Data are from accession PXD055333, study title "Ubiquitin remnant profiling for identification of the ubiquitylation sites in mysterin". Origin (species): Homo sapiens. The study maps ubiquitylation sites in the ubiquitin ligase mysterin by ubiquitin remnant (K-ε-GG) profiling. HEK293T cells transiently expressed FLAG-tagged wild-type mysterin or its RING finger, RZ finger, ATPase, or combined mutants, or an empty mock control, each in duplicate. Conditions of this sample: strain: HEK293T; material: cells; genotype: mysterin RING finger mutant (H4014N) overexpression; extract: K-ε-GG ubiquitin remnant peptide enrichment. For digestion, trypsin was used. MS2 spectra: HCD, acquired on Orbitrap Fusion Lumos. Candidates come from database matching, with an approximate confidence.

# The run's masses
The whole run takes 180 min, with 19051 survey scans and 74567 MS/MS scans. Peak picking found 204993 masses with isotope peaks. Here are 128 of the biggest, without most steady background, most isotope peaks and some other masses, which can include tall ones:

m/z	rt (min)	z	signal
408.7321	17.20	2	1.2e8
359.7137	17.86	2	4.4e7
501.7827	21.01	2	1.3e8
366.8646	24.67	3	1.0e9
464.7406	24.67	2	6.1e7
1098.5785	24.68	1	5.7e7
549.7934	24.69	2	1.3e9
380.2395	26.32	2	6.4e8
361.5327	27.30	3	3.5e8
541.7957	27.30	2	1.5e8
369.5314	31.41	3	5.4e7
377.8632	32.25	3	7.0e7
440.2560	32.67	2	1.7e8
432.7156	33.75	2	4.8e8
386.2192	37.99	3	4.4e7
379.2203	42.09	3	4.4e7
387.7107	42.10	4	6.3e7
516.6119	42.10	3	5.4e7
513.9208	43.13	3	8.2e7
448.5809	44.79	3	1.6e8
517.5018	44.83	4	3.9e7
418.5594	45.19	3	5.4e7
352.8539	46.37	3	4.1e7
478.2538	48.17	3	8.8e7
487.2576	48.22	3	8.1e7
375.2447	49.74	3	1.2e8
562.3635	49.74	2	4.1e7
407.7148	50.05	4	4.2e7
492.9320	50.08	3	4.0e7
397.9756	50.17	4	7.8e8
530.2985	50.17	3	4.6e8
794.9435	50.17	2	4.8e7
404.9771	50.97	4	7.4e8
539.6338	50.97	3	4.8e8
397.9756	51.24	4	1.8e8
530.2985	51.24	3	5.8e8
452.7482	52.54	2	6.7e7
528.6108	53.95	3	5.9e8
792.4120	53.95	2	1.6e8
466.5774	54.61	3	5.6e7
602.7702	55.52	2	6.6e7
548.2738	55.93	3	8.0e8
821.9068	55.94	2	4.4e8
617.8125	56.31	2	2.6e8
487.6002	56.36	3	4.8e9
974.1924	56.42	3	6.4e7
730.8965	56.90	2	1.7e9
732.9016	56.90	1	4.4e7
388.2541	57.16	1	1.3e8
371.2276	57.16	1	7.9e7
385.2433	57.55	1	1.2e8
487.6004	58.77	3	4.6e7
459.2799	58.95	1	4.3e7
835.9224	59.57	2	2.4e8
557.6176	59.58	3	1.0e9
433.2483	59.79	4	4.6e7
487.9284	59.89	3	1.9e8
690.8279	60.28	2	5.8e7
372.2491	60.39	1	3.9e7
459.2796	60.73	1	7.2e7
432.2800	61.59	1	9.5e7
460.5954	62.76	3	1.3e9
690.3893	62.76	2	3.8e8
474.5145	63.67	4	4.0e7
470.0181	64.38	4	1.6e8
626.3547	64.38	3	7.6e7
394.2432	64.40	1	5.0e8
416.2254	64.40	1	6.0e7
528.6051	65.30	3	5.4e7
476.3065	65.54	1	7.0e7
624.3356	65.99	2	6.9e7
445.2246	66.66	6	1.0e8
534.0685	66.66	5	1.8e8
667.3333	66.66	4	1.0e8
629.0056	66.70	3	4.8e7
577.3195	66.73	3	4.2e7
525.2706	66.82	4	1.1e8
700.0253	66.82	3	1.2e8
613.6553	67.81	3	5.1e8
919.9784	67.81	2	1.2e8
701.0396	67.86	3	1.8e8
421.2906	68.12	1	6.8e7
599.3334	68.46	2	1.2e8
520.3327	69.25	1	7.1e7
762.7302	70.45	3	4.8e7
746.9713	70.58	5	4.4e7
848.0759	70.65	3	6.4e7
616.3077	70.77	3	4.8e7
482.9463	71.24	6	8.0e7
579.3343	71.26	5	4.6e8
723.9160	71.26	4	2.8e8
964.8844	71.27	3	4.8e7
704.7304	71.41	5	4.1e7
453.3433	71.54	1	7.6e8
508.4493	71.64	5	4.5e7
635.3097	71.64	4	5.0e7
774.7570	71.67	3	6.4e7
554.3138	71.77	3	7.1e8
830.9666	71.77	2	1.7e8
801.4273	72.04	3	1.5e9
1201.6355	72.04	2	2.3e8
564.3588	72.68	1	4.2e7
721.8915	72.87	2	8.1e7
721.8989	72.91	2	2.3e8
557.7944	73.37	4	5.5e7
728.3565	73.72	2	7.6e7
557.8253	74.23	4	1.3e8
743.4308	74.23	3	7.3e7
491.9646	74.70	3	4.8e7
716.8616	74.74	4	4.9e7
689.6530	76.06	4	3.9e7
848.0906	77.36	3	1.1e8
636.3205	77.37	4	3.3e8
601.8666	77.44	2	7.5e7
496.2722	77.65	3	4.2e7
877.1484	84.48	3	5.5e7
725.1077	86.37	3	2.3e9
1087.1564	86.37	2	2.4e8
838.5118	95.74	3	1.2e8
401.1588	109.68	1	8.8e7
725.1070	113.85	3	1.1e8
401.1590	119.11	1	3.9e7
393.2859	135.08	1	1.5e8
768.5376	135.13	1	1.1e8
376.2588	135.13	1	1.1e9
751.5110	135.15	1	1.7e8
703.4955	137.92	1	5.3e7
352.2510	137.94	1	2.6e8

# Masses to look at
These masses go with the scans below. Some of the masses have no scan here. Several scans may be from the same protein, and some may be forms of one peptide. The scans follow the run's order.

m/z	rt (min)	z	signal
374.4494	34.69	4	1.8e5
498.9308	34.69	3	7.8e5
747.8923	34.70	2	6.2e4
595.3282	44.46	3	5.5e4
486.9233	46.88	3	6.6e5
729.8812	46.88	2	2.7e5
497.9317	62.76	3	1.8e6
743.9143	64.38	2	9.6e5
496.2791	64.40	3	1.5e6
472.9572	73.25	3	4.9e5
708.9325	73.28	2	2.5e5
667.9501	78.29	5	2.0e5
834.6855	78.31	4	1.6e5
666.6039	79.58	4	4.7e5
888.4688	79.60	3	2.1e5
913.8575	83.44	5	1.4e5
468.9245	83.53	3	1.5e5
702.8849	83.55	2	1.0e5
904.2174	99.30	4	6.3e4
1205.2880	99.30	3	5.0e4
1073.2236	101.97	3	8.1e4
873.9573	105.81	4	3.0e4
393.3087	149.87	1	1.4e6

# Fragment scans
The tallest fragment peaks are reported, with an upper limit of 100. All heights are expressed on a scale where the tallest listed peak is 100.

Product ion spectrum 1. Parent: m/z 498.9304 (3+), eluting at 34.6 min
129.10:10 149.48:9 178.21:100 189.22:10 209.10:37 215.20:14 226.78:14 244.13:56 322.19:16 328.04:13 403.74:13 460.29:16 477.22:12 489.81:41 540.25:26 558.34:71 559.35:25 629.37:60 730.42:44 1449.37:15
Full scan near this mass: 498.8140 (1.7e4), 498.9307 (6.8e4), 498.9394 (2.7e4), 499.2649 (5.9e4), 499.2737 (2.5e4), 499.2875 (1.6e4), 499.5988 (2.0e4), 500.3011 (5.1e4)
Suggested sequence: HAQGEK[GG]TAGINVR
Chance of being right: 90%
Next best: none close
Protein: T-complex protein 1 subunit delta (CCT4, P50991)
Ions assigned: 558.34 [y5], 629.37 [y6], 730.42 [y7], 209.10 [b2]

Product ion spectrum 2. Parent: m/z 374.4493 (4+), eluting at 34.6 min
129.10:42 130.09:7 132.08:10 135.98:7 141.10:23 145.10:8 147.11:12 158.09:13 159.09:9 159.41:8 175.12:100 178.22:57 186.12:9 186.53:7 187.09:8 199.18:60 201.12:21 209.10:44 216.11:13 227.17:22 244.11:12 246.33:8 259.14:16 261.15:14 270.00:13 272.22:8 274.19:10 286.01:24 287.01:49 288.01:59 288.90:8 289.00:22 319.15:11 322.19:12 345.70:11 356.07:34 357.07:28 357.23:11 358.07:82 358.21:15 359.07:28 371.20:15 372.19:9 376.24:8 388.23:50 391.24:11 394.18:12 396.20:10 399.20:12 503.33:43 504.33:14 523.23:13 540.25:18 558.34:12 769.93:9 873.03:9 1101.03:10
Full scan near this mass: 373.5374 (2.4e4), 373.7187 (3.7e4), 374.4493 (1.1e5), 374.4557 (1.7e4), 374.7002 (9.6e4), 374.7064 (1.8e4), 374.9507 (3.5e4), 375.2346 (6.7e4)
Suggested sequence: HAQGEK[GG]TAGINVR
Chance of being right: 99%
Next best: none close
Protein: T-complex protein 1 subunit delta (CCT4, P50991)
Ions assigned: 175.12 [y1], 274.19 [y2], 388.23 [y3], 558.34 [y5], 209.10 [b2], 394.18 [b4], 523.23 [b5], 158.09 [y1-NH3], 371.20 [y3-NH3], 319.15 [b3-H2O]

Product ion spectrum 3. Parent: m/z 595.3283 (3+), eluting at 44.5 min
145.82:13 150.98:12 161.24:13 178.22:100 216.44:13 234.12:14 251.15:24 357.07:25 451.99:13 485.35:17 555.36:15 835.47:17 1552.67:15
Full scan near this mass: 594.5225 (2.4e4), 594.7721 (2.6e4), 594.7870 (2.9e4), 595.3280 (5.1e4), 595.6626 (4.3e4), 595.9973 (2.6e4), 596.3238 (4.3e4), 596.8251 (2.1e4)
Suggested sequence: HIIQK[GG]SYEADPLKK
Chance of being right: 55%
Next best: none of these (45%)
Protein: Glutathione S-transferase C-terminal domain-containing protein (GSTCD, Q8NEC7), if the peptide is right
Ions assigned: 485.35 [y4], 251.15 [b2]

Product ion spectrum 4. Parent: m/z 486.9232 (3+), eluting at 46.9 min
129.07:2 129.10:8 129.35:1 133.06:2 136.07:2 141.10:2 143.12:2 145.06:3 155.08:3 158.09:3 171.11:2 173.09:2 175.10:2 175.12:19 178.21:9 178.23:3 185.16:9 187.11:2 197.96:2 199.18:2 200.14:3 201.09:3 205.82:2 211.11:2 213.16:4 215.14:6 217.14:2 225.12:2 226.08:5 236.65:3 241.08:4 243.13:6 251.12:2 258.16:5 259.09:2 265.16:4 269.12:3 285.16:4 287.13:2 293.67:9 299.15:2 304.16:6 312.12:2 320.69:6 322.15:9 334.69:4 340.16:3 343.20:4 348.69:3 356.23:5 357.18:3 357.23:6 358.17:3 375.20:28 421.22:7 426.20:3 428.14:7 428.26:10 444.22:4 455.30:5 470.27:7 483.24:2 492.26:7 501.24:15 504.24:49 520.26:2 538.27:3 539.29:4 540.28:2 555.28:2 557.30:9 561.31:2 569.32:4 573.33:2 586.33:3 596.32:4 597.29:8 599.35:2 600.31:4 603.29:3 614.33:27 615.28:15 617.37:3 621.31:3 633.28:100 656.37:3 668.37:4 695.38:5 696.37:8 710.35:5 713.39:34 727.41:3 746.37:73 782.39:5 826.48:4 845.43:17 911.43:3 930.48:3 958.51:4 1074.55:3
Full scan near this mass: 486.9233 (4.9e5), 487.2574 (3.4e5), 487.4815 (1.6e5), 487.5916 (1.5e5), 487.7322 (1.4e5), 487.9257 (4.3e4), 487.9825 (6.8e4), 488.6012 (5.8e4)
Suggested sequence: GSNK[GG]LVIEEAER
Chance of being right: 99%
Next best: none close
Protein: T-complex protein 1 subunit delta (CCT4, P50991)
Ions assigned: 175.12 [y1], 304.16 [y2], 375.20 [y3], 504.24 [y4], 633.28 [y5], 746.37 [y6], 845.43 [y7], 958.51 [y8], 145.06 [b2], 501.24 [b4], 251.12 [b4++], 614.33 [b5], 713.39 [b6], 826.48 [b7], 158.09 [y1-NH3], 287.13 [y2-NH3], 357.18 [y3-H2O], 358.17 [y3-NH3], 615.28 [y5-H2O], 483.24 [b4-H2O], 596.32 [b5-H2O], 597.29 [b5-NH3], 299.15 [b5-NH3++], 695.38 [b6-H2O], 696.37 [b6-NH3], 348.69 [b6-NH3++], 586.33 [a5], 173.09 [internal EA-CO], 185.16 [internal LV-CO], 201.09 [internal EA], 213.16 [internal LV], 215.14 [internal IE-CO], 241.08 [internal EE-H2O], 243.13 [internal IE], 259.09 [internal EE], 356.23 [internal K[GG]L], 455.30 [internal K[GG]LV], 470.27 [internal NK[GG]L], 557.30 [internal SNK[GG]L]

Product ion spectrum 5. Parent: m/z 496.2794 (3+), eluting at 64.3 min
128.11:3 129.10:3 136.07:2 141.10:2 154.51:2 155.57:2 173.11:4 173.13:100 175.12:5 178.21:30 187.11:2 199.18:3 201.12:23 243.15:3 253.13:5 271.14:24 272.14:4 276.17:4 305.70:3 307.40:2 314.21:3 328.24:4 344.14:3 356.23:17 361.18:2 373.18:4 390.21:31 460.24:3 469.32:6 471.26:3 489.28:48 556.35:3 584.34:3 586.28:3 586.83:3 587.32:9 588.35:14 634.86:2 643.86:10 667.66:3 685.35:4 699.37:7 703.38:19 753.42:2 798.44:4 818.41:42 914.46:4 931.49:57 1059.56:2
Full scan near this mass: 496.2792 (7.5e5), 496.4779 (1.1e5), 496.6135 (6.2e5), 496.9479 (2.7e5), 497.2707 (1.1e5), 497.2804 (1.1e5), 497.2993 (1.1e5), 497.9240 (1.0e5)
Suggested sequence: SILK[GG]IDDVVNTR
Chance of being right: 99%
Next best: none close
Protein: T-complex protein 1 subunit delta (CCT4, P50991)
Ions assigned: 175.12 [y1], 276.17 [y2], 390.21 [y3], 489.28 [y4], 588.35 [y5], 703.38 [y6], 818.41 [y7], 931.49 [y8], 587.32 [y9++], 643.86 [y10++], 201.12 [b2], 314.21 [b3], 556.35 [b4], 373.18 [y3-NH3], 914.46 [y8-NH3], 634.86 [y10-H2O++], 173.13 [a2], 328.24 [internal LK[GG]-CO], 344.14 [internal IDD], 356.23 [internal LK[GG]], 469.32 [internal ILK[GG]], 471.26 [internal K[GG]ID], 586.28 [internal K[GG]IDD]

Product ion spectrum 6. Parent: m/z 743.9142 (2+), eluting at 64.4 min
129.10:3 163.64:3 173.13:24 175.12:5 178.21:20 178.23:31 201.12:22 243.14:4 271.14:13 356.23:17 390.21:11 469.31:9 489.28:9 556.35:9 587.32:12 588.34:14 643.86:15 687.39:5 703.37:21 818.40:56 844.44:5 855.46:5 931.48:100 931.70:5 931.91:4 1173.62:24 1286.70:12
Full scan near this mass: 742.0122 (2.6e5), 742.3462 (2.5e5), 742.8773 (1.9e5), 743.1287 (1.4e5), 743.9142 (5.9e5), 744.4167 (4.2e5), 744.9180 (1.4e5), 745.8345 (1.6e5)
Same neutral mass as scan 5, in a different charge state and at about the same time. The peaks in common include scan 5's y3, y4, y5, y6, y7, y8, y9++ and y10++.
Suggested sequence: SILK[GG]IDDVVNTR
Chance of being right: 99%
Next best: none close
Protein: T-complex protein 1 subunit delta (CCT4, P50991)
Ions assigned: 175.12 [y1], 390.21 [y3], 489.28 [y4], 588.34 [y5], 703.37 [y6], 818.40 [y7], 931.48 [y8], 1173.62 [y9], 587.32 [y9++], 1286.70 [y10], 643.86 [y10++], 201.12 [b2], 556.35 [b4], 173.13 [a2], 356.23 [internal LK[GG]], 469.31 [internal ILK[GG]]

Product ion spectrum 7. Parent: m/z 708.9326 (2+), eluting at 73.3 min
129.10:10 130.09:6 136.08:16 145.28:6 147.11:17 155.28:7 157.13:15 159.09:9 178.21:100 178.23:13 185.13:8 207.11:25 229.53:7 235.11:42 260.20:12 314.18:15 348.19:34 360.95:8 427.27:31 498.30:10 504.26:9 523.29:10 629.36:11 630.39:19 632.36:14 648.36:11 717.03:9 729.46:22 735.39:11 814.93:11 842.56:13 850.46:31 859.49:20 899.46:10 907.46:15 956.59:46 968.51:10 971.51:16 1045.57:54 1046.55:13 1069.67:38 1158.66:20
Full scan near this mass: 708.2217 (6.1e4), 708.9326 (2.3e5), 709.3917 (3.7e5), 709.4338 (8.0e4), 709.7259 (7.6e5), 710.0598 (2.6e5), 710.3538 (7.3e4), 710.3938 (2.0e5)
Suggested sequence: AYILNLVK[GG]QIK
Chance of being right: 99%
Next best: none close
Protein: T-complex protein 1 subunit delta (CCT4, P50991)
Ions assigned: 147.11 [y1], 260.20 [y2], 630.39 [y4], 729.46 [y5], 956.59 [y7], 1069.67 [y8], 235.11 [b2], 348.19 [b3], 129.10 [y1-H2O], 130.09 [y1-NH3], 207.11 [a2], 136.08 [Imm-Y]

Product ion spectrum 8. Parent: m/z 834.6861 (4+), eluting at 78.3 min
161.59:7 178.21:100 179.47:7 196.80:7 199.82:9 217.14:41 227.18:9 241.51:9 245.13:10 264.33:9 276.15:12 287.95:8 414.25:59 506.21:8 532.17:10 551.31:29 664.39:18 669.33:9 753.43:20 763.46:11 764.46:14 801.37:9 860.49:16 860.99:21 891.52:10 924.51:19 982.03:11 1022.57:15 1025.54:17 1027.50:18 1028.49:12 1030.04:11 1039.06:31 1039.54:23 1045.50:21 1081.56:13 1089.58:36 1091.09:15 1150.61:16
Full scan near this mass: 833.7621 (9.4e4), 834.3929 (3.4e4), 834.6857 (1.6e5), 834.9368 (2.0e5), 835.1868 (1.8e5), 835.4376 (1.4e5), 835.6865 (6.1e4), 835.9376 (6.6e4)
Suggested sequence: MIQDGKGDVTITNDGATILK[GG]QMQVLHPAAR
Chance of being right: 99%
Next best: none close
Protein: T-complex protein 1 subunit delta (CCT4, P50991)
Ions assigned: 414.25 [y4], 551.31 [y5], 276.15 [y5++], 664.39 [y6], 763.46 [y7], 891.52 [y8], 1022.57 [y9], 1150.61 [y10], 753.43 [y12++], 860.49 [y14++], 924.51 [y16++], 982.03 [y17++], 1039.06 [y18++], 1089.58 [y19++], 245.13 [b2], 1045.50 [b10], 1030.04 [y18-H2O++], 1027.50 [b10-H2O], 1028.49 [b10-NH3], 217.14 [a2], 227.18 [internal IL], 860.99 [y14++ 13C]

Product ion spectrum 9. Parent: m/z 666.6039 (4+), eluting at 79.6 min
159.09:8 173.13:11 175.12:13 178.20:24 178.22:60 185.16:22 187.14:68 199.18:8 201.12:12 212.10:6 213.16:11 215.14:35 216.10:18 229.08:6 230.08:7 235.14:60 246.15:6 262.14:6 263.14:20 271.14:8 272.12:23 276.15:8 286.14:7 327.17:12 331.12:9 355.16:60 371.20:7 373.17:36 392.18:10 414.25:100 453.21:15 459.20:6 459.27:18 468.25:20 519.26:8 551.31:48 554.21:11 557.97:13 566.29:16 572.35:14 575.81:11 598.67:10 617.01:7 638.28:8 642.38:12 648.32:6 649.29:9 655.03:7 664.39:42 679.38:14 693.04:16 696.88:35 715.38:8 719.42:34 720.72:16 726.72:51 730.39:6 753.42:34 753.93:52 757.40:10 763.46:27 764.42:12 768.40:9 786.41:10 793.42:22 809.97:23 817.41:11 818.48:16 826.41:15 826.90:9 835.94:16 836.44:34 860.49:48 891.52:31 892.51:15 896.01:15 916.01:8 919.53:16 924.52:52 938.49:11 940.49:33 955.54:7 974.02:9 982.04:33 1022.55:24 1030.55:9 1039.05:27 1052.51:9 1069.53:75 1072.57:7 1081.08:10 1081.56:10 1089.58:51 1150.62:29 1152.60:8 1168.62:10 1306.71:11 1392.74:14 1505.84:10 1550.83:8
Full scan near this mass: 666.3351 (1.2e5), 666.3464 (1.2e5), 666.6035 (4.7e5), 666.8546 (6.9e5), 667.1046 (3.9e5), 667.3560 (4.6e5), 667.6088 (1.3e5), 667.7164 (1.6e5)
Against scan 8, this peptide measures about 672.33 Da lighter. Recurring here: scan 8's y9, y10, y12++, y14++, y16++, y17++, y18++ and y19++. Moved by the same mass: that scan's b10 to 373.17 (b4 here).
Suggested sequence: GDVTITNDGATILK[GG]QMQVLHPAAR
Chance of being right: 99%
Next best: none close
Protein: T-complex protein 1 subunit delta (CCT4, P50991)
Ions assigned: 175.12 [y1], 246.15 [y2], 414.25 [y4], 551.31 [y5], 276.15 [y5++], 664.39 [y6], 763.46 [y7], 891.52 [y8], 1022.55 [y9], 1150.62 [y10], 575.81 [y10++], 1392.74 [y11], 696.88 [y11++], 1505.84 [y12], 753.42 [y12++], 809.97 [y13++], 860.49 [y14++], 896.01 [y15++], 924.52 [y16++], 982.04 [y17++], 655.03 [y17+++], 1039.05 [y18++], 693.04 [y18+++], 1089.58 [y19++], 726.72 [y19+++], 764.42 [y20+++], 272.12 [b3], 373.17 [b4], 757.40 [b14++], 916.01 [y16-NH3++], 1030.55 [y18-NH3++], 355.16 [b4-H2O], 468.25 [b5-H2O], 173.13 [internal VT-CO], 185.16 [internal VL-CO], 187.14 [internal TI-CO], 201.12 [internal VT], 213.16 [internal VL], 215.14 [internal TI], 216.10 [internal TN], 230.08 [internal ND], 331.12 [internal TND], 371.20 [internal K[GG]Q], 753.93 [y12++ 13C]

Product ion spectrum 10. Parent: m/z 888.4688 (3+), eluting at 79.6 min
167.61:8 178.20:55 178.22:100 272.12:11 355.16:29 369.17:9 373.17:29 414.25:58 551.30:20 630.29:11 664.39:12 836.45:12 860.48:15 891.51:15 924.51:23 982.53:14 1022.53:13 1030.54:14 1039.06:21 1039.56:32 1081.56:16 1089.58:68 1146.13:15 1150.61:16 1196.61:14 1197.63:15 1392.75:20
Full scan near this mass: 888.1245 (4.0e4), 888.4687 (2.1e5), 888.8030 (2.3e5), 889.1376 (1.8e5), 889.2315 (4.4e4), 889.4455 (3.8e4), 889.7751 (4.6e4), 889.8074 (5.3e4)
Same neutral mass as scan 9, at another charge and at about the same time. Recurring here: that scan's y6, y8, y10, y11, y14++, y16++, y18++ and y19++.
Suggested sequence: GDVTITNDGATILK[GG]QMQVLHPAAR
Chance of being right: 99%
Next best: none close
Protein: T-complex protein 1 subunit delta (CCT4, P50991)
Ions assigned: 414.25 [y4], 551.30 [y5], 664.39 [y6], 891.51 [y8], 1150.61 [y10], 1392.75 [y11], 860.48 [y14++], 924.51 [y16++], 1039.06 [y18++], 1089.58 [y19++], 1146.13 [y20++], 272.12 [b3], 373.17 [b4], 1030.54 [y18-NH3++], 355.16 [b4-H2O], 1039.56 [y18++ 13C]

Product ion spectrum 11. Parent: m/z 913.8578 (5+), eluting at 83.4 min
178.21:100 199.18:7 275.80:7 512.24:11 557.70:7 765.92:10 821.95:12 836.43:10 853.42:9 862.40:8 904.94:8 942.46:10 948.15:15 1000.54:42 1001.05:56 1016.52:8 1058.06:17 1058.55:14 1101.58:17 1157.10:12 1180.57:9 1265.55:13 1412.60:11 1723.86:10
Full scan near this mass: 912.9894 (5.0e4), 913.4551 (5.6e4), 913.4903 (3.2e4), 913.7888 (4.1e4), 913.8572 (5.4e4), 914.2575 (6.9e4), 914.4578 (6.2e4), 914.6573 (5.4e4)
Suggested sequence: LLTTSTEQHPNLC[Carbamidomethyl]EVPGVEEQSDPLFIGGPRPTMAK[GG]LMEK as its M+1 isotope
Chance of being right: 40%
Next best: LLTTSTEQHPNLC[Carbamidomethyl]EVPGVEEQSDPLFIGGPRPTMAKLMEK[GG] as its M+1 isotope (20%); none of these (40%)
Localization is not certain.
Protein: Glutathione S-transferase C-terminal domain-containing protein (GSTCD, Q8NEC7), if the peptide is right
Ions assigned, assuming the first: 821.95 [y14++], 1000.54 [y17++], 1058.06 [y18++], 1101.58 [y19++], 1723.86 [b15], 1157.10 [y20-NH3++], 853.42 [b15-H2O++], 199.18 [a2], 512.24 [internal PGVEE], 1001.05 [y17++ 13C]

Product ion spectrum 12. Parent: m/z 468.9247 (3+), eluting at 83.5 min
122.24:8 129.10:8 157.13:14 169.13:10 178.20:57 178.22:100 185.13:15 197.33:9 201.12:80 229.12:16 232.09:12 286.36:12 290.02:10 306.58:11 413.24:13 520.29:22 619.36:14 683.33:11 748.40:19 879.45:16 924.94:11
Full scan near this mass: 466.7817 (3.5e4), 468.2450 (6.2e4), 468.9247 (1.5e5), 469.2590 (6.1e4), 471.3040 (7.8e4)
Suggested sequence: DILALMEVK[GG]MK
Chance of being right: 95%
Next best: none close
Protein: THAP domain-containing protein 11 (THAP11, Q96EK4)
Ions assigned: 520.29 [y3], 619.36 [y4], 748.40 [y5], 879.45 [y6], 229.12 [b2], 413.24 [b4], 129.10 [y1-H2O], 201.12 [a2]

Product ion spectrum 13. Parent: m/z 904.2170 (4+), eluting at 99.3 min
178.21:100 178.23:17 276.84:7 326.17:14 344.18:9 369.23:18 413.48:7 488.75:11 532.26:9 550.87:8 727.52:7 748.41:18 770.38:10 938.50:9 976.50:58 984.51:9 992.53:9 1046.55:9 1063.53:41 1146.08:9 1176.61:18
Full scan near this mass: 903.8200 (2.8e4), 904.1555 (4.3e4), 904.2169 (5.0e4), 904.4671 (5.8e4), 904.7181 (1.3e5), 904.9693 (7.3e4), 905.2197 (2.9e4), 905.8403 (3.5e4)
Suggested sequence: ETLLNSATTSLNSK[GG]VVSQYSSLLSPMSVNAVMK
Chance of being right: 60%
Next best: none of these (40%)
Protein: T-complex protein 1 subunit delta (CCT4, P50991), if the peptide is right
Ions assigned: 748.41 [y7], 976.50 [y9], 488.75 [y9++], 1063.53 [y10], 532.26 [y10++], 1176.61 [y11], 344.18 [b3], 326.17 [b3-H2O]

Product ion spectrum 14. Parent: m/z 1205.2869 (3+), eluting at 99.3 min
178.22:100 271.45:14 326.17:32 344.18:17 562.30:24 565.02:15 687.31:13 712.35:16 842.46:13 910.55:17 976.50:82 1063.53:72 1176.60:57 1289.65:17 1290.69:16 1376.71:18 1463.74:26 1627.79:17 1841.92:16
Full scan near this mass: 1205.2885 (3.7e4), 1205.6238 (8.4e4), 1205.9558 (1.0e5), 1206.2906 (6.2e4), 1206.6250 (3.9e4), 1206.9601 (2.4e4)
Suggested sequence: ETLLNSATTSLNSK[GG]VVSQYSSLLSPMSVNAVMK
Chance of being right: 90%
Next best: none close
Protein: T-complex protein 1 subunit delta (CCT4, P50991)
Ions assigned: 562.30 [y5], 976.50 [y9], 1063.53 [y10], 1176.60 [y11], 1841.92 [y17], 344.18 [b3], 326.17 [b3-H2O], 712.35 [b7-NH3]

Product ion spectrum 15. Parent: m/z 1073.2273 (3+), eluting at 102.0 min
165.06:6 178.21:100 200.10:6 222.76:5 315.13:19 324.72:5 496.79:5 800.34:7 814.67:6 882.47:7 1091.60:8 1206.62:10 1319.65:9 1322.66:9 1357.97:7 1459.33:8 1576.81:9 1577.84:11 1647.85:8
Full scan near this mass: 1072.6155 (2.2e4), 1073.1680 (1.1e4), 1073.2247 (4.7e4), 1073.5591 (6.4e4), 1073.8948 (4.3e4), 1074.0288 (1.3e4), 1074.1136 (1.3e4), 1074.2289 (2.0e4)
Suggested sequence: AQDIEAGDGTTSVVIIAGSLLDSC[Carbamidomethyl]TK[GG]LLQK
Chance of being right: 60%
Next best: none of these (40%)
Protein: T-complex protein 1 subunit delta (CCT4, P50991), if the peptide is right
Ions assigned: 1091.60 [y8], 1206.62 [y9], 1576.81 [y13], 1647.85 [y14], 200.10 [b2], 315.13 [b3], 800.34 [b8]

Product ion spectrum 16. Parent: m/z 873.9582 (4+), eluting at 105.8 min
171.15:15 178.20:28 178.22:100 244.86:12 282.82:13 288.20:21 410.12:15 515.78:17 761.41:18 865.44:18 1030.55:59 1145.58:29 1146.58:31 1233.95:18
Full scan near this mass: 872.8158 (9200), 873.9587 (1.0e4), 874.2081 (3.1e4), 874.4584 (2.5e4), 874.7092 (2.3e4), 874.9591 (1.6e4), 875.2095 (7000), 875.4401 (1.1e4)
Suggested sequence: VVSQYSSLLSPMSVNAVMK[GG]VIDPATATSVDLR
Chance of being right: 60%
Next best: none of these (40%)
Protein: T-complex protein 1 subunit delta (CCT4, P50991), if the peptide is right
Ions assigned: 288.20 [y2], 761.41 [y7], 1030.55 [y10], 515.78 [y10++], 1145.58 [y11], 171.15 [a2], 1146.58 [y11 13C]

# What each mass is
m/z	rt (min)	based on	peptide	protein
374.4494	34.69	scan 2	HAQGEK[GG]TAGINVR	CCT4
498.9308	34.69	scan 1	HAQGEK[GG]TAGINVR	CCT4
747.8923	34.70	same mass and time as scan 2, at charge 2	HAQGEK[GG]TAGINVR	CCT4
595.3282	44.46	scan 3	HIIQK[GG]SYEADPLKK (uncertain)	GSTCD, if the peptide is right
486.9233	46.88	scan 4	GSNK[GG]LVIEEAER	CCT4
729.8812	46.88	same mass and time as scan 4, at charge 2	GSNK[GG]LVIEEAER	CCT4
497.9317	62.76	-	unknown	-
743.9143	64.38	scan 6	SILK[GG]IDDVVNTR	CCT4
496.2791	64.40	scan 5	SILK[GG]IDDVVNTR	CCT4
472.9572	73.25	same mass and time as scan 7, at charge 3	AYILNLVK[GG]QIK	CCT4
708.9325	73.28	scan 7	AYILNLVK[GG]QIK	CCT4
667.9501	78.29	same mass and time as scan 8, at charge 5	MIQDGKGDVTITNDGATILK[GG]QMQVLHPAAR	CCT4
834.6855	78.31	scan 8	MIQDGKGDVTITNDGATILK[GG]QMQVLHPAAR	CCT4
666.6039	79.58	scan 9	GDVTITNDGATILK[GG]QMQVLHPAAR	CCT4
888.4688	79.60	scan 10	GDVTITNDGATILK[GG]QMQVLHPAAR	CCT4
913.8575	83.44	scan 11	LLTTSTEQHPNLC[Carbamidomethyl]EVPGVEEQSDPLFIGGPRPTMAK[GG]LMEK as its M+1 isotope (only a guess)	GSTCD, if the peptide is right
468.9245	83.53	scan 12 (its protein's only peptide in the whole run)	DILALMEVK[GG]MK	THAP11 (rests on one peptide)
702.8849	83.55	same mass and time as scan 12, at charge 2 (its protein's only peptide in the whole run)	DILALMEVK[GG]MK	THAP11 (rests on one peptide)
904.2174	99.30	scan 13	ETLLNSATTSLNSK[GG]VVSQYSSLLSPMSVNAVMK (uncertain)	CCT4, if the peptide is right
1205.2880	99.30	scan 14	ETLLNSATTSLNSK[GG]VVSQYSSLLSPMSVNAVMK	CCT4
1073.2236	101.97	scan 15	AQDIEAGDGTTSVVIIAGSLLDSC[Carbamidomethyl]TK[GG]LLQK (uncertain)	CCT4, if the peptide is right
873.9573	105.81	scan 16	VVSQYSSLLSPMSVNAVMK[GG]VIDPATATSVDLR (uncertain)	CCT4, if the peptide is right
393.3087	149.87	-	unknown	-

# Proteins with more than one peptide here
- Scans 1, 2, 4, 5, 6, 7, 8, 9, 10 and 14: 7 peptides of T-complex protein 1 subunit delta (CCT4, P50991). These scans cover residues 60-89, 161-193, 281-291, 392-403, 484-496 and 528-539 of its 539 residues. Scans 13, 15 and 16 may belong here too.